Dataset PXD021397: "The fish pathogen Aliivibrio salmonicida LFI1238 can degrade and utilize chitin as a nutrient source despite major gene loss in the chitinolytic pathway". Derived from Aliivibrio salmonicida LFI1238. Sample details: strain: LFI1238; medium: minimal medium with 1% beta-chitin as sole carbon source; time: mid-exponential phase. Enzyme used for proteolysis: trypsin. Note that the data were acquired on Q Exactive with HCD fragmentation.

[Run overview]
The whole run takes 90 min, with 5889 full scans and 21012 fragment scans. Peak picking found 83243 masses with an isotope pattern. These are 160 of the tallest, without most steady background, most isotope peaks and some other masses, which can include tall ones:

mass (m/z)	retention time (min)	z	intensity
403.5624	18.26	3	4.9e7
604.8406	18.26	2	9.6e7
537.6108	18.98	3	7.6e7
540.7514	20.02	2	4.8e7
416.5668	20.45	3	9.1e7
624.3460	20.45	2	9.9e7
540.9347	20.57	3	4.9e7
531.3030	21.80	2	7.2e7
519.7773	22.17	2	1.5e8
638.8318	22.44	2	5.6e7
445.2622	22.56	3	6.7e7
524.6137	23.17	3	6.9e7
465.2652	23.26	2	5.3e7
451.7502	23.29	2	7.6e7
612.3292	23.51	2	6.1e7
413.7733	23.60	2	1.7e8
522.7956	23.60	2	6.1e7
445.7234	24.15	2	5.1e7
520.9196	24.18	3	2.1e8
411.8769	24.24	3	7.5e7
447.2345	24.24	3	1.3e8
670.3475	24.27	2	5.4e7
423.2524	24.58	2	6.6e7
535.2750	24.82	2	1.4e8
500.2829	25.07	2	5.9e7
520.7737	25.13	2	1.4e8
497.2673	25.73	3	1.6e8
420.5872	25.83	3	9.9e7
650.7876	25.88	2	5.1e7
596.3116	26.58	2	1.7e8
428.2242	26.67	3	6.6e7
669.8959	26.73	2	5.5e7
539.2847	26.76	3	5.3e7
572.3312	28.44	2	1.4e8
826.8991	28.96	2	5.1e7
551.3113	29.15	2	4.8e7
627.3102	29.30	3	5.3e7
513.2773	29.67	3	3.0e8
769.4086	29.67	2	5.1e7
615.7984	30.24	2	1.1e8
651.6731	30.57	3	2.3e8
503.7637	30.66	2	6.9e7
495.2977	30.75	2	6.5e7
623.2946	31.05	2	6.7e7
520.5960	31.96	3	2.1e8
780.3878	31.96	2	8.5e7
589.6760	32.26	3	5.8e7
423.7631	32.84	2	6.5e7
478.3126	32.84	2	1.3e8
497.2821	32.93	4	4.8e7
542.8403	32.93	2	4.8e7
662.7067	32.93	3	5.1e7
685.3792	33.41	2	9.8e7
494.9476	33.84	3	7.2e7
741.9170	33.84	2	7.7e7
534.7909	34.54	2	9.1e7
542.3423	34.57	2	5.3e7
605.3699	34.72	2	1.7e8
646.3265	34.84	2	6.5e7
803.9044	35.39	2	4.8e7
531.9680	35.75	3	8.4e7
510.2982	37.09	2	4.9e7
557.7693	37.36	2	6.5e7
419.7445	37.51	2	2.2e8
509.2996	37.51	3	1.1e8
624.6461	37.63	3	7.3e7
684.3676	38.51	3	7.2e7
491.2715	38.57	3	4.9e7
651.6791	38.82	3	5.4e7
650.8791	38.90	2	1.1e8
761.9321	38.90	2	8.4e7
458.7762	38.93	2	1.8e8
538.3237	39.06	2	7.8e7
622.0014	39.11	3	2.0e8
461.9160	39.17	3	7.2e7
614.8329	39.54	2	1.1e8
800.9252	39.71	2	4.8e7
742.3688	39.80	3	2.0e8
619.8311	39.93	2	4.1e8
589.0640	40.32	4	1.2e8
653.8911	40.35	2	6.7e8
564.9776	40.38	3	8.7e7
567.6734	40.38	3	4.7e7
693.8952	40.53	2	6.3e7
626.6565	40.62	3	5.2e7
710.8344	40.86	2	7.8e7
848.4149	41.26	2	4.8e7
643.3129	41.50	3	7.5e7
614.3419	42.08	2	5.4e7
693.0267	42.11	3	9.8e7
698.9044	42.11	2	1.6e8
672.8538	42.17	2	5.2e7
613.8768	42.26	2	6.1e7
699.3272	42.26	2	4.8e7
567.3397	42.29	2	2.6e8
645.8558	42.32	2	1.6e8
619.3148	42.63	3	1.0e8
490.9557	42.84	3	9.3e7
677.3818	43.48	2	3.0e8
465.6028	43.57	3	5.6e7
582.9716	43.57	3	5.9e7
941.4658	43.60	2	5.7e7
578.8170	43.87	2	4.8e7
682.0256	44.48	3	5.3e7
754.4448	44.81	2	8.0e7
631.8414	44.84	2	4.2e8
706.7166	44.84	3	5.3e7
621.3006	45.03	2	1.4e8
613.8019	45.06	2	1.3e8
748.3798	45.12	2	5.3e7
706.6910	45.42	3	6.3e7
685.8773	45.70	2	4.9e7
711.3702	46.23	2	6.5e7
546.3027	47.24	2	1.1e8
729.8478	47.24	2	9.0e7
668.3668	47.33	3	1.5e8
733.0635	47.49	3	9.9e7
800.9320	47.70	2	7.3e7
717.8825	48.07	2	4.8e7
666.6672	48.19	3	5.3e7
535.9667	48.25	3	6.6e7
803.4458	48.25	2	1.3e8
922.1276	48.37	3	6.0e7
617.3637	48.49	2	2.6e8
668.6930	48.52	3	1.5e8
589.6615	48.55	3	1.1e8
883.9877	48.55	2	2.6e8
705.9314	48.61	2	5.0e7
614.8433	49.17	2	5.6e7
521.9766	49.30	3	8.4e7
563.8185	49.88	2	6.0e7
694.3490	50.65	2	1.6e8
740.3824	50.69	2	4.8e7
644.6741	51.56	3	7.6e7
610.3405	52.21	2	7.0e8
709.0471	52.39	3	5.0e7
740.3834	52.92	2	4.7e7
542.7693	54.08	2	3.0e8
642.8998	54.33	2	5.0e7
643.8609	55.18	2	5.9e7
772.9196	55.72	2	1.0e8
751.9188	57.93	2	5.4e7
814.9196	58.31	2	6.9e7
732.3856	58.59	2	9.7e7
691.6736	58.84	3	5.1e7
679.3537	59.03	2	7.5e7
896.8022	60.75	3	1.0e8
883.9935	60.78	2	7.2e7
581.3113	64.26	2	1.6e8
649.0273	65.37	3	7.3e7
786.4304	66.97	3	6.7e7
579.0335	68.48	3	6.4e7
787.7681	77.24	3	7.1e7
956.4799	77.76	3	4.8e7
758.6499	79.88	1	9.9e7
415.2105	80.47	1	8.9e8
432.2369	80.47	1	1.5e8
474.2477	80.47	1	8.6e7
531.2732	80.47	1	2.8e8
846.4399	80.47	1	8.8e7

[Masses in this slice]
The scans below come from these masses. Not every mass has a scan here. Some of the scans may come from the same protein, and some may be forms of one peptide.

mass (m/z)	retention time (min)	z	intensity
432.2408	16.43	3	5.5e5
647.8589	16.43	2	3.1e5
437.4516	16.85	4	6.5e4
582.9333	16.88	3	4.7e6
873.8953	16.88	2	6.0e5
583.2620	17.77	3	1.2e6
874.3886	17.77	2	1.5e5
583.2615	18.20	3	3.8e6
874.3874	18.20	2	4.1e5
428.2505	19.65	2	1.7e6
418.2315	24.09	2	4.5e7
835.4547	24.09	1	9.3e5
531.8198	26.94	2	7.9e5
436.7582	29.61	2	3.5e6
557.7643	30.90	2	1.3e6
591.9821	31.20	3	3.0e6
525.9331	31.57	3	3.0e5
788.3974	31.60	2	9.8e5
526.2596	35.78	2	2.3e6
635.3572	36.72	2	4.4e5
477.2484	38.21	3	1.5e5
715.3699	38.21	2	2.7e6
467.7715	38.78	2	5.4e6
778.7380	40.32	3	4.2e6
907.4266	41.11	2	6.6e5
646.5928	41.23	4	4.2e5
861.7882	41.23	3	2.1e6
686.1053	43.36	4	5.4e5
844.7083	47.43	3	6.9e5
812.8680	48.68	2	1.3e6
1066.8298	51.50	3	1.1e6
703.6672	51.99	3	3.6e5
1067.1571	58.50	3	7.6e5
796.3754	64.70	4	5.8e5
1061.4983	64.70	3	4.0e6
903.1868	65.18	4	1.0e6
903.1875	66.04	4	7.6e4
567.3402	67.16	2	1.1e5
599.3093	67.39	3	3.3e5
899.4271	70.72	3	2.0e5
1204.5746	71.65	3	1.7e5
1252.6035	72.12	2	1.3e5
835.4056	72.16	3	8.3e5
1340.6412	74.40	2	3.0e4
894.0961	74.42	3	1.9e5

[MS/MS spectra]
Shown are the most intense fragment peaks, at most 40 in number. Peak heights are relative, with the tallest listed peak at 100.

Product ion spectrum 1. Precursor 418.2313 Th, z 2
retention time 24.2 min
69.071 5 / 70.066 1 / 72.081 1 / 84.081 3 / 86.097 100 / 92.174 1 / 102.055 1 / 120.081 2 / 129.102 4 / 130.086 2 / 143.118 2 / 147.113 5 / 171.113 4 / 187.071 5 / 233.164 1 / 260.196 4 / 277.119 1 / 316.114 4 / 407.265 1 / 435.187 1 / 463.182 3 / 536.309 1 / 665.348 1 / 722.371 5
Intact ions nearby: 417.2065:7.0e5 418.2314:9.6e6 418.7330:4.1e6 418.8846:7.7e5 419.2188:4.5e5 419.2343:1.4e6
Leading candidate: IGEEFIK
ID confidence: secure
Source protein: Malate dehydrogenase (mdh, B6EL39)
Fragment matches: 84.081 is K-NH3 immonium, 86.097 is L/I immonium, 102.055 is E immonium, 120.081 is F immonium, 129.102 is y1-H2O, 130.086 is y1-NH3, 143.118 is a2, 147.113 is y1, 171.113 is b2, 187.071 is int GE, 260.196 is y2, 277.119 is int EF, 316.114 is int GEE, 407.265 is y3, 463.182 is int GEEF, 536.309 is y4, 665.348 is y5, 722.371 is y6

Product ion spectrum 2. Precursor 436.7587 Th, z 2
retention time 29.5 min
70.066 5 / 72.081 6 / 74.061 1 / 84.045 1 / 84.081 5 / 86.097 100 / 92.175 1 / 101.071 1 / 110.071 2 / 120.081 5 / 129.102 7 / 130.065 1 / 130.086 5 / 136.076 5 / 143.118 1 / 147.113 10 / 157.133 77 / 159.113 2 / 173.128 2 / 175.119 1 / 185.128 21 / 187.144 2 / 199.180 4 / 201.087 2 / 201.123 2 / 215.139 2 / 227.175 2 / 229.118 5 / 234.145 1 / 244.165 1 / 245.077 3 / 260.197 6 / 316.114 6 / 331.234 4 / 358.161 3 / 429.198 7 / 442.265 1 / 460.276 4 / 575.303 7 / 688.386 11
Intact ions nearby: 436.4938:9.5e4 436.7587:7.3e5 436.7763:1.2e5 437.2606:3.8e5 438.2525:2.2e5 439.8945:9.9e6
Leading candidate: ALLDEALK
ID confidence: secure
Source protein: Leucine--tRNA ligase (leuS, B6EIN2)
Fragment matches: 84.045 is E-H2O immonium, 84.081 is K-NH3 immonium, 86.097 is L/I immonium, 129.102 is y1-H2O, 130.086 is y1-NH3, 147.113 is y1, 157.133 is a2, 185.128 is b2, 199.180 is int LL-CO, 201.087 is int EA, 201.123 is int LD-CO, 227.175 is int LL, 229.118 is int LD, 245.077 is int DE, 260.197 is y2, 316.114 is int DEA, 331.234 is y3, 358.161 is int LDE, 429.198 is int LDEA, 442.265 is y4-H2O, 460.276 is y4, 575.303 is y5, 688.386 is y6

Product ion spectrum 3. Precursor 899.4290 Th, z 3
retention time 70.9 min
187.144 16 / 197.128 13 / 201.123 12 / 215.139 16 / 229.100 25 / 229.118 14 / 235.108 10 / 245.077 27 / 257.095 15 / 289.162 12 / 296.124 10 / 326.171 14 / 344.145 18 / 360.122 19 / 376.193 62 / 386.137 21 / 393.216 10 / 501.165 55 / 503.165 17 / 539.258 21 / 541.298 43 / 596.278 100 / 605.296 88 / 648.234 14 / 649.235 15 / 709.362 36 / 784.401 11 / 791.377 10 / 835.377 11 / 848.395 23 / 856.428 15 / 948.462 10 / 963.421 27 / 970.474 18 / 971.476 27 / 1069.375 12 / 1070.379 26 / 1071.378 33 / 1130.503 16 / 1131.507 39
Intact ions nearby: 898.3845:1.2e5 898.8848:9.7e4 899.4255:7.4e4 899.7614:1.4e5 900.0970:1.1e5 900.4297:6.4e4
Leading candidate: ITEYAQELLDDLDTLDGWPDM(ox)VK
ID confidence: probable
Source protein: Leucine--tRNA ligase (leuS, B6EIN2)
Fragment matches: 187.144 is a2, 197.128 is b2-H2O, 215.139 is b2, 326.171 is b3-H2O, 344.145 is int LDD, 360.122 is int PDM(ox), 376.193 is y3-NH3, 393.216 is y3, 541.298 is y5-CH4SO, 605.296 is y5, 784.401 is y7-CH4SO, 791.377 is y6, 835.377 is b7, 848.395 is y7, 948.462 is b8, 963.421 is y8
Probable second peptide in the scan: C(cam)IEDFC(cam)NFLGYSNR/2 at m/z 897.88, with 289.162 is y2, 539.258 is y4, 596.278 is y5, 709.362 is y6, 856.428 is y7, 970.474 is y8, 1130.503 is y9

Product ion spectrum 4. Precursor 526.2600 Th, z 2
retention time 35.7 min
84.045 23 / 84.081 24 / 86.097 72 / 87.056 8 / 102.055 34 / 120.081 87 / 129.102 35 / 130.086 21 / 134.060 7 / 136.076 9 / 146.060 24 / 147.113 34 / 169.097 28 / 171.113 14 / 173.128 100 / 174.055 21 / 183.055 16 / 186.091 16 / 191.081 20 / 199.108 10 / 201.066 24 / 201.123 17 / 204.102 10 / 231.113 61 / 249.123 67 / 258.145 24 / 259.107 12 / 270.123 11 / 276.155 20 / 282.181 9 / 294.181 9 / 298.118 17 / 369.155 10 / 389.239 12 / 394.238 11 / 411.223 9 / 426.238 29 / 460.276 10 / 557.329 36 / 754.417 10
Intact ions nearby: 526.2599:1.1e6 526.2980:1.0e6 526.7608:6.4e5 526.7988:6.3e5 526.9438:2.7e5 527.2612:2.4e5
Leading candidate: unknown

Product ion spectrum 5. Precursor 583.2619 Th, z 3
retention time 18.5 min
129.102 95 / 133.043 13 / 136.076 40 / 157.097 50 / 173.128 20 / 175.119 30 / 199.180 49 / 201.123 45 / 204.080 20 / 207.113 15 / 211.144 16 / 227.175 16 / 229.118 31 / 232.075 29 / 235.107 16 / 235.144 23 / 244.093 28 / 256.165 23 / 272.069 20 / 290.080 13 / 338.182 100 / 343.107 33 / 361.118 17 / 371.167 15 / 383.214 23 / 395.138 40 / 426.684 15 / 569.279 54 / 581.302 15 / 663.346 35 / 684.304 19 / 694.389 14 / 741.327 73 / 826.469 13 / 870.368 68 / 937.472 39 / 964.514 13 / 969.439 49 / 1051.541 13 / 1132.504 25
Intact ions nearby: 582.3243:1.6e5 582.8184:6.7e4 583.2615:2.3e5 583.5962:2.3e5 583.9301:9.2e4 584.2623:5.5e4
Leading candidate: GVVEC(cam)AYVEGN(deam)GEHAR
ID confidence: secure
Source protein: Malate dehydrogenase (mdh, B6EL39)
Fragment matches: 129.102 is a2, 133.043 is C(cam) immonium, 136.076 is Y immonium, 157.097 is b2, 175.119 is y1, 201.123 is int VE-CO, 204.080 is int C(cam)A-CO, 207.113 is int AY-CO, 229.118 is int VE, 232.075 is int C(cam)A, 235.107 is int AY, 256.165 is b3, 272.069 is int EC(cam)-H2O, 290.080 is int EC(cam), 343.107 is int EC(cam)A-H2O, 361.118 is int EC(cam)A, 371.167 is y7++, 383.214 is y3, 395.138 is int C(cam)AY, 426.684 is y8-H2O++, 569.279 is y5, 684.304 is y6, 741.327 is y7, 870.368 is y8, 969.439 is y9, 1132.504 is y10

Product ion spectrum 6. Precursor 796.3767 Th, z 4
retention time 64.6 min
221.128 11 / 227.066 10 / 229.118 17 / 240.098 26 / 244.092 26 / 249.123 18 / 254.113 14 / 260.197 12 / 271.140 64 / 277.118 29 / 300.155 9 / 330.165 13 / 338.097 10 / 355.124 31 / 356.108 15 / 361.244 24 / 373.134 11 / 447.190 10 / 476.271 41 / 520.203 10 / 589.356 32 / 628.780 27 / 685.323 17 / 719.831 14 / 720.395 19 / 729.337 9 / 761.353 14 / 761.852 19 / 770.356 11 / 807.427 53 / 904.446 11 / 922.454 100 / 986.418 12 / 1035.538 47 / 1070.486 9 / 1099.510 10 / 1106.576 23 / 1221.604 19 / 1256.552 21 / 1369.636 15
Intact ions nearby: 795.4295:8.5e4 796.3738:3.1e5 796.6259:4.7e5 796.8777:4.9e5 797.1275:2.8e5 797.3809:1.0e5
Leading candidate: NGVEEIQHYGELSTFEQDALDSMLDTLK
ID confidence: secure
Source protein: Malate dehydrogenase (mdh, B6EL39)
Fragment matches: 221.128 is int TF-CO, 229.118 is int VE, 244.092 is int QD, 249.123 is int TF, 254.113 is b3-NH3, 260.197 is y2, 271.140 is b3, 277.118 is int FE, 300.155 is int GEL, 330.165 is int ELS, 355.124 is int EQD-H2O, 361.244 is y3, 373.134 is int EQD, 447.190 is int LDSM, 476.271 is y4, 520.203 is int FEQD, 589.356 is y5, 628.780 is b11++, 685.323 is b12++, 719.831 is b13-H2O++, 720.395 is y6, 807.427 is y7, 904.446 is y8-H2O, 922.454 is y8, 1035.538 is y9, 1070.486 is b9, 1106.576 is y10, 1221.604 is y11, 1256.552 is b11, 1369.636 is b12

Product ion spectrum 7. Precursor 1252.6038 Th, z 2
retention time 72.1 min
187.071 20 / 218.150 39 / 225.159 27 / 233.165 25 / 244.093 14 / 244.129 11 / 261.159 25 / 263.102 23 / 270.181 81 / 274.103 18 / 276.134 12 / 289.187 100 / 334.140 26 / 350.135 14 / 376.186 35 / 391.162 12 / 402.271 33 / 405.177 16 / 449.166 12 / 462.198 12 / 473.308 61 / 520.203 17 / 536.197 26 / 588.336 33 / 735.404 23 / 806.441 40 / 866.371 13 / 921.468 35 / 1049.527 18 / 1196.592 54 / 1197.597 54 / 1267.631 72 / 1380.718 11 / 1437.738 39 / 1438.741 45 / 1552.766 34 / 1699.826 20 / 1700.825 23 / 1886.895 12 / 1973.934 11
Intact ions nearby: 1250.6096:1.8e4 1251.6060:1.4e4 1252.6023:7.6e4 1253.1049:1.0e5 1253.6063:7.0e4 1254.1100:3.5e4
Leading candidate: GVLFDSGEFDGLAFQDAFDAIAAK
ID confidence: secure
Source protein: Leucine--tRNA ligase (leuS, B6EIN2)
Fragment matches: 187.071 is int GE, 218.150 is y2, 233.165 is int LF-CO, 244.093 is int QD, 261.159 is int LF, 263.102 is int FD, 270.181 is b3, 274.103 is int SGE, 276.134 is int FQ, 289.187 is y3, 334.140 is int GEF, 350.135 is int FDS, 376.186 is int LFD, 391.162 is int FQD, 402.271 is y4, 405.177 is int AFDA, 449.166 is int GEFD, 462.198 is int AFQD, 473.308 is y5, 588.336 is y6, 735.404 is y7, 806.441 is y8, 921.468 is y9, 1049.527 is y10, 1196.592 is y11, 1197.597 is y11 isotope, 1267.631 is y12, 1380.718 is y13, 1437.738 is y14, 1438.741 is y14 isotope, 1552.766 is y15, 1699.826 is y16, 1700.825 is y16 isotope

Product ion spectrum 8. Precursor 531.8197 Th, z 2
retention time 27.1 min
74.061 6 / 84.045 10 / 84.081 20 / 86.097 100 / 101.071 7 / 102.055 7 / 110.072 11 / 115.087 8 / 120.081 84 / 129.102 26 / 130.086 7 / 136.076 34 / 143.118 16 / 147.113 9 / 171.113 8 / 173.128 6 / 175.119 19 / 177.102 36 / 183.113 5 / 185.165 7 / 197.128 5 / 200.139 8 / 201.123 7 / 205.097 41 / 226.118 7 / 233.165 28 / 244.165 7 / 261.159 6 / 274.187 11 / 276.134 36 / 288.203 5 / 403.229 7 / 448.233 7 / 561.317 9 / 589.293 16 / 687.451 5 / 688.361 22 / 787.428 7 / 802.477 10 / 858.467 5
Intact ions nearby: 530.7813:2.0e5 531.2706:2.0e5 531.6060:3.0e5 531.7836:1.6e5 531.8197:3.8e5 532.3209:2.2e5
Leading candidate: FLDGLTIRK
ID confidence: probable
Source protein: Leucine--tRNA ligase (leuS, B6EIN2)
Fragment matches: 74.061 is T immonium, 84.081 is K-NH3 immonium, 86.097 is L/I immonium, 120.081 is F immonium, 129.102 is y1-H2O, 130.086 is y1-NH3, 147.113 is y1, 233.165 is a2, 261.159 is b2, 687.451 is y6, 802.477 is y7

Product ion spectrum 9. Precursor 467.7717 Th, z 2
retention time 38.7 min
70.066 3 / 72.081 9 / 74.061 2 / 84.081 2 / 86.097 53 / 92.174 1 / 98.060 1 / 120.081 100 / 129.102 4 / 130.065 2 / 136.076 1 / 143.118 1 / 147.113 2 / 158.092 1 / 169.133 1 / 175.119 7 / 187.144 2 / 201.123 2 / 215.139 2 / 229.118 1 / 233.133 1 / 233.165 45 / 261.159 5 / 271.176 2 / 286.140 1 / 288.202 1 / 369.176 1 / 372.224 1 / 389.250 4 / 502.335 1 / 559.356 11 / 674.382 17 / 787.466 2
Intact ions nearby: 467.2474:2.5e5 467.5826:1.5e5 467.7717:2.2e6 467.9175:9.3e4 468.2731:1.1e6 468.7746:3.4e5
Relative to scan 8, this peptide measures about 128.10 Da lighter. The peaks in common include scan 8's b2. Shifted by that mass: that scan's y6 to 559.356 (y5 here), y7 to 674.382 (y6 here).
Leading candidate: FLDGLTIR
ID confidence: secure
Source protein: Leucine--tRNA ligase (leuS, B6EIN2)
Fragment matches: 74.061 is T immonium, 86.097 is L/I immonium, 120.081 is F immonium, 158.092 is y1-NH3, 175.119 is y1, 187.144 is int LT-CO, 201.123 is int LD-CO, 215.139 is int LT, 229.118 is int LD, 233.165 is a2, 261.159 is b2, 271.176 is y2-NH3, 286.140 is int LDG, 288.202 is y2, 372.224 is y3-NH3, 389.250 is y3, 502.335 is y4, 559.356 is y5, 674.382 is y6, 787.466 is y7

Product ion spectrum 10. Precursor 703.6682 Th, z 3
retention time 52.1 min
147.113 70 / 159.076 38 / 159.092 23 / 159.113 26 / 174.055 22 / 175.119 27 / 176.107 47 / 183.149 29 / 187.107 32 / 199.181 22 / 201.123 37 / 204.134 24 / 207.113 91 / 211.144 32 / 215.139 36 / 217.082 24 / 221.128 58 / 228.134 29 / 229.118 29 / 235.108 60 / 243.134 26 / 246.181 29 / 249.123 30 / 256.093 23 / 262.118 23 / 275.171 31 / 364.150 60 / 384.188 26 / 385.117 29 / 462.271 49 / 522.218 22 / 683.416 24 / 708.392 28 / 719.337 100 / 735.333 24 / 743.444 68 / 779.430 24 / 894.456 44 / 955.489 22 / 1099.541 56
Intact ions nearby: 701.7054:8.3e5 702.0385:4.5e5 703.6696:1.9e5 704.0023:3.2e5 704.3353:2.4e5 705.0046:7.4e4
Leading candidate: unassigned

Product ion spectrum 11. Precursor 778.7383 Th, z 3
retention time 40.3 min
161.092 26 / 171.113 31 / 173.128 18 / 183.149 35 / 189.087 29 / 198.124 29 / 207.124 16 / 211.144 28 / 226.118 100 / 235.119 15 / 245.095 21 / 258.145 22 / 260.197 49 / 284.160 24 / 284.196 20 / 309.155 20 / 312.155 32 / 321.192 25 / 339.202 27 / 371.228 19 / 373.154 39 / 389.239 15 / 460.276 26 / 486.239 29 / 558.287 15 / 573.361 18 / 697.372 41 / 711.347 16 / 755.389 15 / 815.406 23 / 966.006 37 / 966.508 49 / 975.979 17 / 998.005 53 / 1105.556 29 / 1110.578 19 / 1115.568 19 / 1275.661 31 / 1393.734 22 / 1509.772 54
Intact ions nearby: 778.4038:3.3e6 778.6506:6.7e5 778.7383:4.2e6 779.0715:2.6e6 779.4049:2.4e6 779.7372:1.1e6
Leading candidate: unknown

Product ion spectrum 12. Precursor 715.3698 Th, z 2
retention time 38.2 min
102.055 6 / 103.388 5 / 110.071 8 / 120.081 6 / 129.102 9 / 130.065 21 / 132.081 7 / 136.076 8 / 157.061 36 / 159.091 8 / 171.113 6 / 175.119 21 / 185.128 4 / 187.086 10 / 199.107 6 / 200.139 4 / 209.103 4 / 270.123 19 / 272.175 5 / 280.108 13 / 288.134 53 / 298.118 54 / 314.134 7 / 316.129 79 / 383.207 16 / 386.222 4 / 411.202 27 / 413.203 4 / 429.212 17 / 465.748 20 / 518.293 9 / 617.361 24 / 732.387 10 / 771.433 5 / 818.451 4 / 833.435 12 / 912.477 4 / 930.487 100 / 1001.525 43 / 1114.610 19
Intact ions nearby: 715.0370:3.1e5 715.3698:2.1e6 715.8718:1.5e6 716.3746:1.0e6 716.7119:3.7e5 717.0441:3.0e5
Leading candidate: EWIAPTDVTIER
ID confidence: secure
Source protein: Leucine--tRNA ligase (leuS, B6EIN2)
Fragment matches: 102.055 is a1, 159.091 is W immonium, 171.113 is int PT-CO, 175.119 is y1, 185.128 is int IA, 199.107 is int PT, 288.134 is a2, 298.118 is b2-H2O, 314.134 is int PTD, 316.129 is b2, 411.202 is b3-H2O, 413.203 is int PTDV, 429.212 is b3, 465.748 is y8++, 518.293 is y4, 617.361 is y5, 732.387 is y6, 833.435 is y7, 912.477 is y8-H2O, 930.487 is y8, 1001.525 is y9, 1114.610 is y10

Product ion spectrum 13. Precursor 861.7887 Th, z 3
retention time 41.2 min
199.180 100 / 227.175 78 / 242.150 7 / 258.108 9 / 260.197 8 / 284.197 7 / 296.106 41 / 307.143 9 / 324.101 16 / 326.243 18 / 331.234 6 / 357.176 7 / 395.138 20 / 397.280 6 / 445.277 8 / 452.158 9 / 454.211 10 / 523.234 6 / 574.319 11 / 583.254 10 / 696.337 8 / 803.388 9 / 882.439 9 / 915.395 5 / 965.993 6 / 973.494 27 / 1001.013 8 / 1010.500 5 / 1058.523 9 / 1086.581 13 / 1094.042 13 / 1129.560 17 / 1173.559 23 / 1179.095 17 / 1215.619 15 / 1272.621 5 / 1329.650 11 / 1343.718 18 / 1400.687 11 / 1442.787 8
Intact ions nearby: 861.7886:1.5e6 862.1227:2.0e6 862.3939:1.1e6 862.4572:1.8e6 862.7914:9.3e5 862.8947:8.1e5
Leading candidate: LIVAADATEEQVKELGLNDENALK
ID confidence: secure
Source protein: Leucine--tRNA ligase (leuS, B6EIN2)
Fragment matches: 199.180 is a2, 227.175 is b2, 242.150 is int VAA, 258.108 is int EQ, 260.197 is y2, 284.197 is int IVA, 326.243 is b3, 331.234 is y3, 357.176 is int EQV, 397.280 is b4, 445.277 is y4, 574.319 is y5, 803.388 is y7, 973.494 is y9, 1001.013 is y18++, 1058.523 is y19++, 1086.581 is y10, 1094.042 is y20++, 1129.560 is y21++, 1179.095 is y22++, 1215.619 is y11, 1343.718 is y12, 1442.787 is y13
Probable second peptide in the scan: C(cam)YAGVYQSVIEFC(cam)K/2 at m/z 862.40, with 307.143 is y2, 324.101 is b2, 395.138 is b3, 452.158 is b4, 454.211 is y3, 583.254 is y4, 696.337 is y5, 882.439 is y7, 1010.500 is y8, 1173.559 is y9, 1272.621 is y10, 1329.650 is y11, 1400.687 is y12

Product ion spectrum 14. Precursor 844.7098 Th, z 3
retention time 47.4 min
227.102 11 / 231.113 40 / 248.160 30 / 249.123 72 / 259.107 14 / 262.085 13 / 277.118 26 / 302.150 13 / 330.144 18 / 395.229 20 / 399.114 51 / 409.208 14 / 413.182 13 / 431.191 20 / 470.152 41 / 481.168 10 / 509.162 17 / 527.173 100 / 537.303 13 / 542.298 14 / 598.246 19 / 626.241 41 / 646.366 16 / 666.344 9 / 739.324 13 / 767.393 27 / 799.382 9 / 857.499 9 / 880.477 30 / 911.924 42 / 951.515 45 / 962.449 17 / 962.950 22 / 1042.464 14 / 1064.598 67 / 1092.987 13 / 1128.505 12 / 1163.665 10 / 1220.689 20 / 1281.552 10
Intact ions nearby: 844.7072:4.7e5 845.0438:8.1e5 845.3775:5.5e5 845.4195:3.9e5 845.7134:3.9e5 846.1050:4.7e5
Leading candidate: EFATC(cam)TPEYYRWEQEFFTK
ID confidence: probable
Source protein: Leucine--tRNA ligase (leuS, B6EIN2)
Fragment matches: 248.160 is y2, 249.123 is a2, 259.107 is b2-H2O, 277.118 is b2, 330.144 is b3-H2O, 395.229 is y3, 431.191 is b4-H2O, 542.298 is y4, 911.924 is y13++, 962.449 is y14++, 962.950 is y14++ isotope, 1042.464 is y15++, 1092.987 is y16++, 1128.505 is y17++

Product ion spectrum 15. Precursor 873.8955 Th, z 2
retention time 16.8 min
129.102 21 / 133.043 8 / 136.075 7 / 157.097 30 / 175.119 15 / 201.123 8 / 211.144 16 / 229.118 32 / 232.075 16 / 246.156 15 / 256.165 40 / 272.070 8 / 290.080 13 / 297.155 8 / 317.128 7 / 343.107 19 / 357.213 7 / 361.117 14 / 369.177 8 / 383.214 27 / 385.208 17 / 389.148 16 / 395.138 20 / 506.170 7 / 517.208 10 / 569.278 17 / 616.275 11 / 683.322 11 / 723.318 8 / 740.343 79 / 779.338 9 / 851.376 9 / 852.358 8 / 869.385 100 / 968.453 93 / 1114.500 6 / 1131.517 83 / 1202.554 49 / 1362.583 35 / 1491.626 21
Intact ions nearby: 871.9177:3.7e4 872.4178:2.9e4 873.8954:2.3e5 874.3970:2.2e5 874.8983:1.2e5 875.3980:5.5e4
Compared with scan 5, this peptide measures about 0.99 Da lighter. The peaks in common include scan 5's b2, b3, y1, y3 and y5. Shifted by that mass: that scan's y6 to 683.322, y7 to 740.343, y8 to 869.385, y9 to 968.453, y10 to 1131.517.
Leading candidate: GVVEC(cam)AYVEGNGEHAR
ID confidence: secure
Source protein: Malate dehydrogenase (mdh, B6EL39)
Fragment matches: 129.102 is a2, 133.043 is C(cam) immonium, 136.075 is Y immonium, 157.097 is b2, 175.119 is y1, 201.123 is int VE-CO, 229.118 is int VE, 232.075 is int C(cam)A, 246.156 is y2, 256.165 is b3, 272.070 is int EC(cam)-H2O, 290.080 is int EC(cam), 343.107 is int EC(cam)A-H2O, 357.213 is a4, 361.117 is int EC(cam)A, 383.214 is y3, 385.208 is b4, 389.148 is int VEC(cam), 395.138 is int C(cam)AY, 569.278 is y5, 616.275 is b6, 683.322 is y6, 723.318 is y7-NH3, 740.343 is y7, 779.338 is b7, 851.376 is y8-H2O, 852.358 is y8-NH3, 869.385 is y8, 968.453 is y9, 1131.517 is y10, 1202.554 is y11, 1362.583 is y12, 1491.626 is y13

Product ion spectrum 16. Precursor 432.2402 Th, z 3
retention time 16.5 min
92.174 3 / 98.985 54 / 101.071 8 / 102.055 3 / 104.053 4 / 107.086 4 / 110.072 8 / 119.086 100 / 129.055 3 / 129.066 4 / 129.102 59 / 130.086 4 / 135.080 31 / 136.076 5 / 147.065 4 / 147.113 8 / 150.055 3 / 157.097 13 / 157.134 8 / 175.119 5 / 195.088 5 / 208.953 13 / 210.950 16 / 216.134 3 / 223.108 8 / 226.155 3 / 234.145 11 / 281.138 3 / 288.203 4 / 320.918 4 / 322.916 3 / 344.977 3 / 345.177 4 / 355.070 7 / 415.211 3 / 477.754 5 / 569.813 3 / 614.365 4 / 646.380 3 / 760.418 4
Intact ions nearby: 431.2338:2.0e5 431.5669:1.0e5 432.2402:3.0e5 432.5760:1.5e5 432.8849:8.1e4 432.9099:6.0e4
Leading candidate: GVAIGHNAVIESK
ID confidence: secure
Source protein: UDP-3-O-acylglucosamine N-acyltransferase (lpxD, B6EK47)
Fragment matches: 102.055 is E immonium, 110.072 is H immonium, 129.102 is a2, 130.086 is y1-NH3, 147.113 is y1, 157.097 is b2, 216.134 is y2-H2O, 234.145 is y2, 345.177 is y3-H2O, 477.754 is y9++, 569.813 is y11++, 646.380 is y6, 760.418 is y7

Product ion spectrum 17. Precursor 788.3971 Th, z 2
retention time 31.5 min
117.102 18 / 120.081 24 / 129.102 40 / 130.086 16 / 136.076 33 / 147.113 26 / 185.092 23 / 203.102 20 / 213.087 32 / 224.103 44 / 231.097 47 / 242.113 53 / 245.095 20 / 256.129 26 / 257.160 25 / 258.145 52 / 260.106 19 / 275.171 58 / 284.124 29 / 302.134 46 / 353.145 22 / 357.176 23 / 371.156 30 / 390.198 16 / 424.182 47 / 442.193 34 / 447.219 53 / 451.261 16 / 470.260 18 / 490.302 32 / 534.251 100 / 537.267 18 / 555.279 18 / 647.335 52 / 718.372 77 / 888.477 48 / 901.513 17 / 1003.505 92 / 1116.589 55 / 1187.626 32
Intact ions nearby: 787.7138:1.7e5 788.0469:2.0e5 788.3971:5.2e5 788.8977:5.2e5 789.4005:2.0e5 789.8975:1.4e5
Leading candidate: GTTEALDVAALSGDQK
ID confidence: secure
Source protein: Leucine--tRNA ligase (leuS, B6EIN2)
Fragment matches: 129.102 is y1-H2O, 130.086 is y1-NH3, 147.113 is y1, 185.092 is int TT-H2O, 203.102 is int TT, 213.087 is int TE-H2O, 231.097 is int TE, 242.113 is b3-H2O, 257.160 is y2-H2O, 258.145 is y2-NH3, 275.171 is y2, 284.124 is int TEA-H2O, 302.134 is int TEA, 357.176 is int DVAA, 371.156 is b4-H2O, 390.198 is y3, 442.193 is b5-H2O, 447.219 is y4, 534.251 is y5, 555.279 is b6-H2O, 647.335 is y6, 718.372 is y7, 888.477 is y9, 1003.505 is y10, 1116.589 is y11, 1187.626 is y12

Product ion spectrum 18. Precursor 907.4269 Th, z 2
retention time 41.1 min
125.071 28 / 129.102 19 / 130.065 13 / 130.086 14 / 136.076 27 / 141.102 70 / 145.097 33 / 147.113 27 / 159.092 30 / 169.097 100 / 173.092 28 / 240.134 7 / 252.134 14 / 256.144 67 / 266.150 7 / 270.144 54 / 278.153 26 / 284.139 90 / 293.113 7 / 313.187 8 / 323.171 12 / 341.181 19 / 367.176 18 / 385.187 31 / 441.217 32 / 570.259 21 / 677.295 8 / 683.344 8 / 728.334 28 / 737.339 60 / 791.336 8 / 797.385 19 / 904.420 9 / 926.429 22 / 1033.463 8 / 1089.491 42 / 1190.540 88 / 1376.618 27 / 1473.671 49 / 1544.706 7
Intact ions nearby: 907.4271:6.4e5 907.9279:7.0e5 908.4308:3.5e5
Leading candidate: TAPAPWTYENIEYMK
ID confidence: secure
Source protein: Leucine--tRNA ligase (leuS, B6EIN2)
Fragment matches: 129.102 is y1-H2O, 130.086 is y1-NH3, 136.076 is Y immonium, 141.102 is int AP-CO, 145.097 is a2, 147.113 is y1, 159.092 is W immonium, 169.097 is int AP, 173.092 is b2, 240.134 is int APA, 252.134 is b3-H2O, 256.144 is int PW-CO, 266.150 is int PAP, 270.144 is b3, 278.153 is y2, 284.139 is int PW, 293.113 is int YE, 313.187 is a4, 323.171 is b4-H2O, 341.181 is b4, 367.176 is int PWT-H2O, 385.187 is int PWT, 441.217 is y3, 570.259 is y4, 677.295 is int PWTYE, 683.344 is y5, 728.334 is y11-H2O++, 737.339 is y11++, 791.336 is int PWTYEN, 797.385 is y6, 926.429 is y7, 1089.491 is y8, 1190.540 is y9, 1376.618 is y10, 1473.671 is y11, 1544.706 is y12

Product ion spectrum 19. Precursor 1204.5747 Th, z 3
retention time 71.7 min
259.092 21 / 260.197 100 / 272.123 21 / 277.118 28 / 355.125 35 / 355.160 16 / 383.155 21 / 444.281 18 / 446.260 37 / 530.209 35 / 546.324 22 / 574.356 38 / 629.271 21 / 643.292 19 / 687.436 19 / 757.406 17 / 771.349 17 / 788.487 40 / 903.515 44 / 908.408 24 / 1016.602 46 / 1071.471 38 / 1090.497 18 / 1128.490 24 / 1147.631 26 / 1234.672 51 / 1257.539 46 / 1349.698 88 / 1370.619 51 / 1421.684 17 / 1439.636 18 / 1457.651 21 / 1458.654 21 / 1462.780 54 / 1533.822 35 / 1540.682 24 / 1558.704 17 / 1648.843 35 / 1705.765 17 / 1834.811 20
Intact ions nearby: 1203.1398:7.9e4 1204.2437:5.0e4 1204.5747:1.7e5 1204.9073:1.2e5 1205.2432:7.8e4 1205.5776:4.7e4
Leading candidate: N(deam)GVEEIQHYGELSTFEQDALDSMLDTLKADIK isolated at M+1
ID confidence: probable
Source protein: Malate dehydrogenase (mdh, B6EL39)
Fragment matches: 259.092 is int EE, 260.197 is y2, 272.123 is b3, 277.118 is int FE, 383.155 is b4-H2O, 446.260 is y4, 530.209 is b5, 574.356 is y5, 629.271 is b11++, 643.292 is b6, 687.436 is y6, 771.349 is b7, 788.487 is y7, 903.515 is y8, 908.408 is b8, 1016.602 is y9, 1071.471 is b9, 1128.490 is b10, 1147.631 is y10, 1234.672 is y11, 1257.539 is b11, 1349.698 is y12, 1370.619 is b12, 1439.636 is b13-H2O, 1457.651 is b13, 1458.654 is b13 isotope, 1462.780 is y13, 1533.822 is y14, 1540.682 is b14-H2O, 1558.704 is b14, 1648.843 is y15, 1705.765 is b15, 1834.811 is b16

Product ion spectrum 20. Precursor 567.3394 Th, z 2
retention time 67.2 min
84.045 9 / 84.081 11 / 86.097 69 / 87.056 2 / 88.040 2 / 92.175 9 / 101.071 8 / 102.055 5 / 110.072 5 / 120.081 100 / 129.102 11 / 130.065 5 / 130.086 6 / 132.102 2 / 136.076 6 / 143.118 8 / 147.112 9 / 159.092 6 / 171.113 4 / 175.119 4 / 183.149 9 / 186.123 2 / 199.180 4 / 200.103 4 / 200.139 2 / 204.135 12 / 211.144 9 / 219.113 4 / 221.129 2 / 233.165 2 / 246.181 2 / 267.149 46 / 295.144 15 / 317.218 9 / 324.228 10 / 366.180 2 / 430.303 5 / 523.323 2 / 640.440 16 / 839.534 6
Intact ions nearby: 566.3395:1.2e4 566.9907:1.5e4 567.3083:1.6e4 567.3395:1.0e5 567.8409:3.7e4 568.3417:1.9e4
Leading candidate: FFAQPILLGK
ID confidence: secure
Source protein: Malate dehydrogenase (mdh, B6EL39)
Fragment matches: 84.045 is Q-NH3 immonium, 84.081 is K-NH3 immonium, 86.097 is L/I immonium, 101.071 is Q immonium, 120.081 is F immonium, 129.102 is y1-H2O, 130.086 is y1-NH3, 143.118 is int LG-CO, 147.112 is y1, 171.113 is int LG, 183.149 is int PI-CO, 186.123 is y2-H2O, 200.103 is int AQ, 204.135 is y2, 211.144 is int PI, 219.113 is int FA, 267.149 is a2, 295.144 is b2, 317.218 is y3, 324.228 is int PIL, 366.180 is b3, 430.303 is y4, 640.440 is y6, 839.534 is y8

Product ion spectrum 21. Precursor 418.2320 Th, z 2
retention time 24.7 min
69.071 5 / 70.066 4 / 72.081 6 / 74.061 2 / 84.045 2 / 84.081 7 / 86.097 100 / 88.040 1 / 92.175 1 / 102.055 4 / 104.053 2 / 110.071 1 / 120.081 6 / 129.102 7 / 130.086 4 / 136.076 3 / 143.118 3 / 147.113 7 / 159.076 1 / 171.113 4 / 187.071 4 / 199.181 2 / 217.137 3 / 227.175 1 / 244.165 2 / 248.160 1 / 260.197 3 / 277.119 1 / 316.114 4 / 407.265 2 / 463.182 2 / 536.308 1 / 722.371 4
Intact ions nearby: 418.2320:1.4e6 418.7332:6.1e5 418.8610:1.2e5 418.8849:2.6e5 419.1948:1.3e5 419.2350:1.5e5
The same precursor as scan 1 and at about the same time. The peaks in common include that scan's b2, y1, y2, y3, y4 and y6.
Leading candidate: IGEEFIK
ID confidence: secure
Source protein: Malate dehydrogenase (mdh, B6EL39)
Fragment matches: 84.045 is E-H2O immonium, 84.081 is K-NH3 immonium, 86.097 is L/I immonium, 102.055 is E immonium, 120.081 is F immonium, 129.102 is y1-H2O, 130.086 is y1-NH3, 143.118 is a2, 147.113 is y1, 159.076 is int GE-CO, 171.113 is b2, 187.071 is int GE, 260.197 is y2, 277.119 is int EF, 316.114 is int GEE, 407.265 is y3, 463.182 is int GEEF, 536.308 is y4, 722.371 is y6

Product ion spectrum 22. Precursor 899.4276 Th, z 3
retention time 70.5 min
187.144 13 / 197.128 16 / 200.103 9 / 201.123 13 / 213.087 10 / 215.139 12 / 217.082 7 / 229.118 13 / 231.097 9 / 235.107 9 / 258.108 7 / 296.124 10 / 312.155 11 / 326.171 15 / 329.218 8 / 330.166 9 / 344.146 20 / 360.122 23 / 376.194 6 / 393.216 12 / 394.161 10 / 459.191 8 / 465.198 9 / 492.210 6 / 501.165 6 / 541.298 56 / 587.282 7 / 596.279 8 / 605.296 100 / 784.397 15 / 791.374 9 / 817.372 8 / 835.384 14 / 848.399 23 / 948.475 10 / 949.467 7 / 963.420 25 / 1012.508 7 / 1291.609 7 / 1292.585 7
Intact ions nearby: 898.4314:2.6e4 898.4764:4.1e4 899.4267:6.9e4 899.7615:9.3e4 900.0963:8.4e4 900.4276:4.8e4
Same precursor as scan 3 and at about the same time. The peaks in common include scan 3's b2, b7, b8, y3, y5, y6, y7 and y8.
Leading candidate: ITEYAQELLDDLDTLDGWPDM(ox)VK
ID confidence: probable
Source protein: Leucine--tRNA ligase (leuS, B6EIN2)
Fragment matches: 187.144 is a2, 197.128 is b2-H2O, 200.103 is int AQ, 201.123 is int LD-CO, 213.087 is int PD, 215.139 is b2, 217.082 is int DT, 229.118 is int LD, 231.097 is int TE, 235.107 is int YA, 258.108 is int QE, 312.155 is int LDT-H2O, 326.171 is b3-H2O, 329.218 is y3-CH4SO, 330.166 is int LDT, 344.146 is int LDD, 360.122 is int PDM(ox), 376.194 is y3-NH3, 393.216 is y3, 394.161 is int TEY, 459.191 is int PDM(ox)V, 465.198 is int TEYA, 492.210 is int EYAQ, 541.298 is y5-CH4SO, 587.282 is y5-H2O, 605.296 is y5, 784.397 is y7-CH4SO, 791.374 is y6, 817.372 is b7-H2O, 835.384 is b7, 848.399 is y7, 948.475 is b8, 963.420 is y8, 1012.508 is y9-CH4SO, 1291.609 is b11, 1292.585 is y11

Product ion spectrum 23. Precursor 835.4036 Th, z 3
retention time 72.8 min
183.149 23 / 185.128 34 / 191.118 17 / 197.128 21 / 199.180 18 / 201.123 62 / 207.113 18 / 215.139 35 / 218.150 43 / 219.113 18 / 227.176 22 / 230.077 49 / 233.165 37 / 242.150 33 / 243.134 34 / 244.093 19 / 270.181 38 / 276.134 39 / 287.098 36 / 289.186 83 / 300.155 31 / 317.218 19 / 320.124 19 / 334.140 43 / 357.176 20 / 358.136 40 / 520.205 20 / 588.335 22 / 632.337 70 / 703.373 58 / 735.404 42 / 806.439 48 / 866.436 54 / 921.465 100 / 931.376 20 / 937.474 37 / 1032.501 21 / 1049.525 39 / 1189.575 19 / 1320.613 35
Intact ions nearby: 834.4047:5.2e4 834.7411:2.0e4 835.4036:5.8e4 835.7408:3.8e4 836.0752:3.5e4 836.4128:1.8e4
The same neutral mass as scan 7, at another charge. Shared peaks include that scan's b3, y2, y3, y6, y7, y8, y9 and y10.
Leading candidate: GVLFDSGEFDGLAFQDAFDAIAAK
ID confidence: probable
Source protein: Leucine--tRNA ligase (leuS, B6EIN2)
Fragment matches: 201.123 is y2-NH3, 218.150 is y2, 242.150 is int GLA, 270.181 is b3, 289.186 is y3, 300.155 is int DAI, 320.124 is int FDG, 334.140 is int GEF, 357.176 is int DGLA, 588.335 is y6, 735.404 is y7, 806.439 is y8, 921.465 is y9, 1032.501 is y10-NH3, 1049.525 is y10

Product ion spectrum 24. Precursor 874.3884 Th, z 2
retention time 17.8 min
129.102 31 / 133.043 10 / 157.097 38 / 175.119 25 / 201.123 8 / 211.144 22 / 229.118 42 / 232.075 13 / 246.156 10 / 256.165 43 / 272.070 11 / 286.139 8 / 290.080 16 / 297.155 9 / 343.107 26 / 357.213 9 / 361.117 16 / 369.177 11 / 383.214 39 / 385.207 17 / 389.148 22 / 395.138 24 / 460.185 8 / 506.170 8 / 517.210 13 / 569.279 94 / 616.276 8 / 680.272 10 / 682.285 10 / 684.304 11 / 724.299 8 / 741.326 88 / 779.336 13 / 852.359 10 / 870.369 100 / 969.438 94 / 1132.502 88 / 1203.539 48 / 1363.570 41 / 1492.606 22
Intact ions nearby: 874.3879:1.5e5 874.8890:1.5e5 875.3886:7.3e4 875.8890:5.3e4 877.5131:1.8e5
Same neutral mass as scan 5, at another charge. The peaks in common include scan 5's y1, y3, y5, y6, y7, y8, y9 and y10.
Leading candidate: GVVEC(cam)AYVEGN(deam)GEHAR
ID confidence: secure
Source protein: Malate dehydrogenase (mdh, B6EL39)
Fragment matches: 129.102 is a2, 133.043 is C(cam) immonium, 157.097 is b2, 175.119 is y1, 201.123 is int VE-CO, 229.118 is int VE, 232.075 is int C(cam)A, 246.156 is y2, 256.165 is b3, 272.070 is int EC(cam)-H2O, 286.139 is int VEG, 290.080 is int EC(cam), 343.107 is int EC(cam)A-H2O, 357.213 is a4, 361.117 is int EC(cam)A, 383.214 is y3, 385.207 is b4, 389.148 is int VEC(cam), 395.138 is int C(cam)AY, 460.185 is int VEC(cam)A, 569.279 is y5, 616.276 is b6, 682.285 is y12++, 684.304 is y6, 724.299 is y7-NH3, 741.326 is y7, 779.336 is b7, 852.359 is y8-H2O, 870.369 is y8, 969.438 is y9, 1132.502 is y10, 1203.539 is y11, 1363.570 is y12, 1492.606 is y13

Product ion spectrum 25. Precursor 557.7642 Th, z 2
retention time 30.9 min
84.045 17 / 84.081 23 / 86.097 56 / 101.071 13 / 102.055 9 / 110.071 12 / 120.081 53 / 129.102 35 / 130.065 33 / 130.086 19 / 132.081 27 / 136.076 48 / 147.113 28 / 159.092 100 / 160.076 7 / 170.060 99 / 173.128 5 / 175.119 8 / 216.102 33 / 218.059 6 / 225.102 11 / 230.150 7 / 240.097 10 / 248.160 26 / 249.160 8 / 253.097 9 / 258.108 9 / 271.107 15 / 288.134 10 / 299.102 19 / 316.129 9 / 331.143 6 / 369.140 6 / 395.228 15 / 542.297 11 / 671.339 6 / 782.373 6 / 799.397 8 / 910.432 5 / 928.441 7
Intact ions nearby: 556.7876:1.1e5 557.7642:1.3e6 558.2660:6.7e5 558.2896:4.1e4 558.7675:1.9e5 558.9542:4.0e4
Compared with scan 14, this peptide measures about 1417.59 Da lighter. Shared peaks include scan 14's y2, y3 and y4.
Leading candidate: WEQEFFTK
ID confidence: secure
Source protein: Leucine--tRNA ligase (leuS, B6EIN2)
Fragment matches: 84.045 is E-H2O immonium, 84.081 is K-NH3 immonium, 101.071 is Q immonium, 102.055 is E immonium, 120.081 is F immonium, 129.102 is y1-H2O, 130.086 is y1-NH3, 147.113 is y1, 159.092 is W immonium, 230.150 is y2-H2O, 248.160 is y2, 288.134 is a2, 316.129 is b2, 395.228 is y3, 542.297 is y4, 671.339 is y5, 782.373 is y6-NH3, 799.397 is y6, 910.432 is y7-H2O, 928.441 is y7

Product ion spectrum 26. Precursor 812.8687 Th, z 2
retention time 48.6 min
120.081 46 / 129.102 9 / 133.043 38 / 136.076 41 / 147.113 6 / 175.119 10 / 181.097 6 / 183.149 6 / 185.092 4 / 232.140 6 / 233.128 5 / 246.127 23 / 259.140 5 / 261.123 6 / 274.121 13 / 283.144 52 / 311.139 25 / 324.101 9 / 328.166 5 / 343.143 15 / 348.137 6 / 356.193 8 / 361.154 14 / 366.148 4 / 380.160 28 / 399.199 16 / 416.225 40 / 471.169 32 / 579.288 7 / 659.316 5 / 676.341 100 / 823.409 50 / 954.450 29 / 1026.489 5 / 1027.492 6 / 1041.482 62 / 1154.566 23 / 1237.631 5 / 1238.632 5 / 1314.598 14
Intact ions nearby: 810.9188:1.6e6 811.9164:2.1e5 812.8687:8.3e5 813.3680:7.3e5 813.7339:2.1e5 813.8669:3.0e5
Leading candidate: FYC(cam)LSMFPYPSGR
ID confidence: secure
Source protein: Leucine--tRNA ligase (leuS, B6EIN2)
Fragment matches: 120.081 is F immonium, 133.043 is C(cam) immonium, 136.076 is Y immonium, 175.119 is y1, 185.092 is int PS, 232.140 is y2, 233.128 is int PY-CO, 246.127 is int C(cam)L-CO, 261.123 is int PY, 274.121 is int C(cam)L, 283.144 is a2, 311.139 is b2, 324.101 is int YC(cam), 343.143 is int C(cam)LS-H2O, 348.137 is int SMF-H2O, 361.154 is int C(cam)LS, 366.148 is int SMF, 399.199 is y4-NH3, 416.225 is y4, 471.169 is b3, 579.288 is y5, 659.316 is y6-NH3, 676.341 is y6, 823.409 is y7, 954.450 is y8, 1041.482 is y9, 1154.566 is y10, 1314.598 is y11

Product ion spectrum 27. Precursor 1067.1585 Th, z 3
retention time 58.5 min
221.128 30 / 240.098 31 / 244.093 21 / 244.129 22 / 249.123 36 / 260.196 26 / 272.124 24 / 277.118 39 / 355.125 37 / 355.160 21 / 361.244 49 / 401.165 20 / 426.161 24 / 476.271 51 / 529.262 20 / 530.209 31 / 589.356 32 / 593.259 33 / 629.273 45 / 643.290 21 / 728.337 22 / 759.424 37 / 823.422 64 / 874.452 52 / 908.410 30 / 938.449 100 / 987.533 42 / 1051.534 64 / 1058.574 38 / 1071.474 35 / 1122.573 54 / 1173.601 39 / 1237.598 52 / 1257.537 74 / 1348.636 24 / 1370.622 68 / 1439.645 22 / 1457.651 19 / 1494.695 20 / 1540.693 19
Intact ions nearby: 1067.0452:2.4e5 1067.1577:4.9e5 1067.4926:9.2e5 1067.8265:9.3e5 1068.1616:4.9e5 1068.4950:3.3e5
Against scan 6, the neutral mass is about 16.98 Da heavier. Recurring here: scan 6's y2, y3, y4 and y5.
Leading candidate: N(deam)GVEEIQHYGELSTFEQDALDSM(ox)LDTLK
ID confidence: probable
Source protein: Malate dehydrogenase (mdh, B6EL39)
Fragment matches: 221.128 is int TF-CO, 244.093 is int QD, 244.129 is a3, 249.123 is int TF, 260.196 is y2, 272.124 is b3, 277.118 is int FE, 361.244 is y3, 401.165 is b4, 476.271 is y4, 530.209 is b5, 589.356 is y5, 629.273 is b11++, 643.290 is b6, 759.424 is y7-CH4SO, 823.422 is y7, 874.452 is y8-CH4SO, 908.410 is b8, 938.449 is y8, 987.533 is y9-CH4SO, 1051.534 is y9, 1058.574 is y10-CH4SO, 1071.474 is b9, 1122.573 is y10, 1173.601 is y11-CH4SO, 1237.598 is y11, 1257.537 is b11, 1348.636 is y12-NH3, 1370.622 is b12, 1439.645 is b13-H2O, 1457.651 is b13, 1494.695 is y13, 1540.693 is b14-H2O

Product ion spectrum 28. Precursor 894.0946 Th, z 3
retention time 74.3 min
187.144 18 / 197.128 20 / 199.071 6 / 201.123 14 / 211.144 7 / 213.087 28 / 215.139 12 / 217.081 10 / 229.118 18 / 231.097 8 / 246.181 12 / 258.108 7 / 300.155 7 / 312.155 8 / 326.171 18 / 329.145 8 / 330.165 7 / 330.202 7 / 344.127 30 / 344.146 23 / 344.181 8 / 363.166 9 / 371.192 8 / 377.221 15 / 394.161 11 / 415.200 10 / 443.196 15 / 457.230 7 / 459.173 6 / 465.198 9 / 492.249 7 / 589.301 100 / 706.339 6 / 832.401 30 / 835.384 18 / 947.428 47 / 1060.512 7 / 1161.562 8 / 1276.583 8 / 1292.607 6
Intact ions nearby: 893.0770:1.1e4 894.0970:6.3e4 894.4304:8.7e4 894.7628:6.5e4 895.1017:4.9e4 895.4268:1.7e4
Relative to scan 22, the neutral mass is about 16.00 Da lighter. Recurring here: scan 22's b2 and b7. Shifted by that mass: scan 22's y3 to 377.221, y5 to 589.301, y7 to 832.401, y8 to 947.428, y11 to 1276.583.
Leading candidate: ITEYAQELLDDLDTLDGWPDMVK
ID confidence: secure
Source protein: Leucine--tRNA ligase (leuS, B6EIN2)
Fragment matches: 187.144 is a2, 197.128 is b2-H2O, 199.071 is int DT-H2O, 201.123 is int LD-CO, 213.087 is int PD, 215.139 is b2, 217.081 is int DT, 229.118 is int LD, 231.097 is int TE, 246.181 is y2, 258.108 is int QE, 312.155 is int LDT-H2O, 326.171 is b3-H2O, 329.145 is int AQE, 330.165 is int LDT, 344.127 is int PDM, 344.146 is int LDD, 344.181 is b3, 363.166 is int YAQ, 371.192 is int QEL, 377.221 is y3, 394.161 is int TEY, 443.196 is int PDMV, 457.230 is int LLDD, 459.173 is int DDLD, 465.198 is int TEYA, 492.249 is y4, 589.301 is y5, 706.339 is b6, 832.401 is y7, 835.384 is b7, 947.428 is y8, 1060.512 is y9, 1161.562 is y10, 1276.583 is y11

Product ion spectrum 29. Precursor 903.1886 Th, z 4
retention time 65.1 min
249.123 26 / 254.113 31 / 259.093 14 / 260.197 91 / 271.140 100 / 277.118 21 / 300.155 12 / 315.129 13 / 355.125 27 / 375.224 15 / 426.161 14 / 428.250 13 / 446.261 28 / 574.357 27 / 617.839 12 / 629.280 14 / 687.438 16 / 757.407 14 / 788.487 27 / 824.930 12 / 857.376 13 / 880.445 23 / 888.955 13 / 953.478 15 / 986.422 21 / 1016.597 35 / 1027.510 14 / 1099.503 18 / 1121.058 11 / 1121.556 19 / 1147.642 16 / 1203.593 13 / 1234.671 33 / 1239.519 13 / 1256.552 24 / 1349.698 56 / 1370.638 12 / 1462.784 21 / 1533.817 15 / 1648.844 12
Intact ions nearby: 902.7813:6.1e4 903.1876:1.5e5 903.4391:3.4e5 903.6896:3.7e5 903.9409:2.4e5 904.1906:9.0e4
Against scan 6, the neutral mass is about 427.25 Da heavier. Shared peaks include scan 6's b3, b11 and y2. Shifted by that mass: scan 6's y3 to 788.487 (y7 here), y5 to 1016.597 (y9 here), y6 to 1147.642 (y10 here), y7 to 1234.671 (y11 here), y8 to 1349.698 (y12 here).
Leading candidate: NGVEEIQHYGELSTFEQDALDSMLDTLKADIK
ID confidence: secure
Source protein: Malate dehydrogenase (mdh, B6EL39)
Fragment matches: 249.123 is int TF, 254.113 is b3-NH3, 259.093 is int EE, 260.197 is y2, 271.140 is b3, 277.118 is int FE, 300.155 is int GEL, 315.129 is int QDA, 375.224 is y3, 428.250 is y4-H2O, 446.261 is y4, 574.357 is y5, 617.839 is y11++, 687.438 is y6, 788.487 is y7, 824.930 is y15++, 880.445 is y16-NH3++, 888.955 is y16++, 953.478 is y17++, 1016.597 is y9, 1121.058 is y20++, 1121.556 is y20++ isotope, 1147.642 is y10, 1234.671 is y11, 1239.519 is b11-NH3, 1256.552 is b11, 1349.698 is y12, 1462.784 is y13, 1533.817 is y14, 1648.844 is y15

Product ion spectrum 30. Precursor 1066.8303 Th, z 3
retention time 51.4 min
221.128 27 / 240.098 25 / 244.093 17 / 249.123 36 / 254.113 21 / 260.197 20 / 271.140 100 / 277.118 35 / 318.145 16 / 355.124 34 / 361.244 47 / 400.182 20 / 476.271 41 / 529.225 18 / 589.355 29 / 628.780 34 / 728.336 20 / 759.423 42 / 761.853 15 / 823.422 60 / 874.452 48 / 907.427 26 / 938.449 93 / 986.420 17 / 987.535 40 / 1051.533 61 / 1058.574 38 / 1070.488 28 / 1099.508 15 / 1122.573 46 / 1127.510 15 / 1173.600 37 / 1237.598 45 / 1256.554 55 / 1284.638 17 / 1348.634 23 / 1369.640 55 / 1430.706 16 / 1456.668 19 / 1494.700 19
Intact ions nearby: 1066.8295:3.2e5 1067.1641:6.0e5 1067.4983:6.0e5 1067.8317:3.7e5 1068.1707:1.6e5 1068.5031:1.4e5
Compared with scan 27, the neutral mass is about 0.98 Da lighter. Shared peaks include that scan's y4, y5, y7, y8, y9, y10, y11 and y13. Moved by the same mass: scan 27's b3 to 271.140, b4 to 400.182, b5 to 529.225, b8 to 907.427, b9 to 1070.488.
Leading candidate: NGVEEIQHYGELSTFEQDALDSM(ox)LDTLK
ID confidence: secure
Source protein: Malate dehydrogenase (mdh, B6EL39)
Fragment matches: 221.128 is int TF-CO, 244.093 is int QD, 249.123 is int TF, 254.113 is b3-NH3, 260.197 is y2, 271.140 is b3, 277.118 is int FE, 361.244 is y3, 400.182 is b4, 476.271 is y4, 529.225 is b5, 589.355 is y5, 628.780 is b11++, 759.423 is y7-CH4SO, 823.422 is y7, 874.452 is y8-CH4SO, 907.427 is b8, 938.449 is y8, 987.535 is y9-CH4SO, 1051.533 is y9, 1058.574 is y10-CH4SO, 1070.488 is b9, 1122.573 is y10, 1127.510 is b10, 1173.600 is y11-CH4SO, 1237.598 is y11, 1256.554 is b11, 1348.634 is y12-NH3, 1369.640 is b12, 1430.706 is y13-CH4SO, 1456.668 is b13, 1494.700 is y13

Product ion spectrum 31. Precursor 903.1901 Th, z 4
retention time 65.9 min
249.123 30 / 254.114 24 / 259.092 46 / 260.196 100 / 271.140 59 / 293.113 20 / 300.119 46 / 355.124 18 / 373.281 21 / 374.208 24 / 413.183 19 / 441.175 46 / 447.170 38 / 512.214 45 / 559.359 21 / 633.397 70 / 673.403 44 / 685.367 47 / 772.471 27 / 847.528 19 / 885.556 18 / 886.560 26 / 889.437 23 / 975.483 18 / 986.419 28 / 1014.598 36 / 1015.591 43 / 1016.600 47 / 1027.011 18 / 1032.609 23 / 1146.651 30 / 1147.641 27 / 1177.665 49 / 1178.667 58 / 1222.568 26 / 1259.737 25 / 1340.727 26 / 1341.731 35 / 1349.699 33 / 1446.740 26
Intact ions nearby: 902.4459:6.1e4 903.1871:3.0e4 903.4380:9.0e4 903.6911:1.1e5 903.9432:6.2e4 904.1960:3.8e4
The same precursor as scan 29. The peaks in common include that scan's b3, y2, y9, y10 and y12.
Leading candidate: NGVEEIQHYGELSTFEQDALDSMLDTLKADIK
ID confidence: uncertain
Source protein: Malate dehydrogenase (mdh, B6EL39), if the peptide is right
Fragment matches: 254.114 is b3-NH3, 260.196 is y2, 271.140 is b3, 1016.600 is y9, 1027.011 is y18++, 1147.641 is y10, 1349.699 is y12

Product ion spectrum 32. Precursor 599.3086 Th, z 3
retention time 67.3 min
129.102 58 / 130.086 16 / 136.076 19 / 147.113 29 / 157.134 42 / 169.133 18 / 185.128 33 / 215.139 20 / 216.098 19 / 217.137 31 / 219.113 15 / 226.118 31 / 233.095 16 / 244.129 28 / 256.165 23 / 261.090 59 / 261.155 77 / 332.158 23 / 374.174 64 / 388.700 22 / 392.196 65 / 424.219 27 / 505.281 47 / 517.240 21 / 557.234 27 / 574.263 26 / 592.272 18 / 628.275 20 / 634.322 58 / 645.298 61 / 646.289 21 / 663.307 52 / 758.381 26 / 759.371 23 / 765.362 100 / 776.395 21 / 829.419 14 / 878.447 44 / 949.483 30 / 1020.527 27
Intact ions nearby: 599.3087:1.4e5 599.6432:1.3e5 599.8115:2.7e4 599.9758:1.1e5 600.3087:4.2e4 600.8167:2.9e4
Leading candidate: QTFNTAIAAIMELMNK
ID confidence: secure
Source protein: Leucine--tRNA ligase (leuS, B6EIN2)
Fragment matches: 129.102 is y1-H2O, 130.086 is y1-NH3, 147.113 is y1, 157.134 is int AI-CO, 185.128 is int AI, 216.098 is int NT, 233.095 is int ME-CO, 244.129 is y2-NH3, 256.165 is int AIA, 261.090 is int ME, 261.155 is y2, 374.174 is int IME, 392.196 is y3, 505.281 is y4, 574.263 is b5-H2O, 592.272 is b5, 634.322 is y5, 645.298 is b6-H2O, 646.289 is b6-NH3, 663.307 is b6, 758.381 is b7-H2O, 759.371 is b7-NH3, 765.362 is y6, 776.395 is b7, 829.419 is b8-H2O, 878.447 is y7, 949.483 is y8, 1020.527 is y9

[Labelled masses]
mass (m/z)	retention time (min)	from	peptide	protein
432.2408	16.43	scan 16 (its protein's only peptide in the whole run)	GVAIGHNAVIESK	lpxD (rests on one peptide)
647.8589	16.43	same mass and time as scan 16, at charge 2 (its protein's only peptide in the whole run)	GVAIGHNAVIESK	lpxD (rests on one peptide)
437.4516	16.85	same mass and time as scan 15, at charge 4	GVVEC(cam)AYVEGNGEHAR	mdh
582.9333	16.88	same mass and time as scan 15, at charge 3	GVVEC(cam)AYVEGNGEHAR	mdh
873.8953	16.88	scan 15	GVVEC(cam)AYVEGNGEHAR	mdh
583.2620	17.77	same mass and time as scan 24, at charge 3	GVVEC(cam)AYVEGN(deam)GEHAR	mdh
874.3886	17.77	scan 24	GVVEC(cam)AYVEGN(deam)GEHAR	mdh
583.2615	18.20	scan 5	GVVEC(cam)AYVEGN(deam)GEHAR	mdh
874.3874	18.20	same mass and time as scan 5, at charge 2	GVVEC(cam)AYVEGN(deam)GEHAR	mdh
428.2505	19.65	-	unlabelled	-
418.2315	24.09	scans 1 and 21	IGEEFIK	mdh
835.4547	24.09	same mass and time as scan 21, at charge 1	IGEEFIK	mdh
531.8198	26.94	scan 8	FLDGLTIRK	leuS
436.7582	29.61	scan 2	ALLDEALK	leuS
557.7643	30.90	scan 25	WEQEFFTK	leuS
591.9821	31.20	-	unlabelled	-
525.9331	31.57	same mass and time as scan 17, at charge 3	GTTEALDVAALSGDQK	leuS
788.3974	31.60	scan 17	GTTEALDVAALSGDQK	leuS
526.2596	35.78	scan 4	unlabelled	-
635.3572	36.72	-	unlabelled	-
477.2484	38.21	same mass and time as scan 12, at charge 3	EWIAPTDVTIER	leuS
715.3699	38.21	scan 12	EWIAPTDVTIER	leuS
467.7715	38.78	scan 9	FLDGLTIR	leuS
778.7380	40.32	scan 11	unlabelled	-
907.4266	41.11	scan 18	TAPAPWTYENIEYMK	leuS
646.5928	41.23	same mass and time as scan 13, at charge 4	LIVAADATEEQVKELGLNDENALK	leuS
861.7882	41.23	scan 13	LIVAADATEEQVKELGLNDENALK	leuS
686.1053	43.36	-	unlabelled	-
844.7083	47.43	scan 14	EFATC(cam)TPEYYRWEQEFFTK	leuS
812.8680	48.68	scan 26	FYC(cam)LSMFPYPSGR	leuS
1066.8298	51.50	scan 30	NGVEEIQHYGELSTFEQDALDSM(ox)LDTLK	mdh
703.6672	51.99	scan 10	unlabelled	-
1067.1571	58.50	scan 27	N(deam)GVEEIQHYGELSTFEQDALDSM(ox)LDTLK	mdh
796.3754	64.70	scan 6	NGVEEIQHYGELSTFEQDALDSMLDTLK	mdh
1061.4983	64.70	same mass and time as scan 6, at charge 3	NGVEEIQHYGELSTFEQDALDSMLDTLK	mdh
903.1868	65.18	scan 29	NGVEEIQHYGELSTFEQDALDSMLDTLKADIK	mdh
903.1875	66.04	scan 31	NGVEEIQHYGELSTFEQDALDSMLDTLKADIK (uncertain)	mdh, if the peptide is right
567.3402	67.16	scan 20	FFAQPILLGK	mdh
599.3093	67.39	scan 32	QTFNTAIAAIMELMNK	leuS
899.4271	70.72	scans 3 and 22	ITEYAQELLDDLDTLDGWPDM(ox)VK	leuS
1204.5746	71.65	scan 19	N(deam)GVEEIQHYGELSTFEQDALDSMLDTLKADIK isolated at M+1	mdh
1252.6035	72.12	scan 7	GVLFDSGEFDGLAFQDAFDAIAAK	leuS
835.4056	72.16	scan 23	GVLFDSGEFDGLAFQDAFDAIAAK	leuS
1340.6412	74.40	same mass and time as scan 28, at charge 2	ITEYAQELLDDLDTLDGWPDMVK	leuS
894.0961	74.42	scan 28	ITEYAQELLDDLDTLDGWPDMVK	leuS

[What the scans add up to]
- Scans 1, 5, 6, 15, 19, 20, 21, 24, 27, 29 and 30: 5 peptides of Malate dehydrogenase (mdh, B6EL39). These scans cover residues 247-311 of its 311 residues. Scan 31 may belong here too.
- Scans 2, 3, 7, 8, 9, 12, 13, 14, 17, 18, 22, 23, 25, 26, 28 and 32: 13 peptides of Leucine--tRNA ligase (leuS, B6EIN2). These scans cover residues 35-47, 95-109, 124-142, 195-217, 379-402, 583-594, 683-698, 719-734, 747-754 and 812-844 of its 858 residues.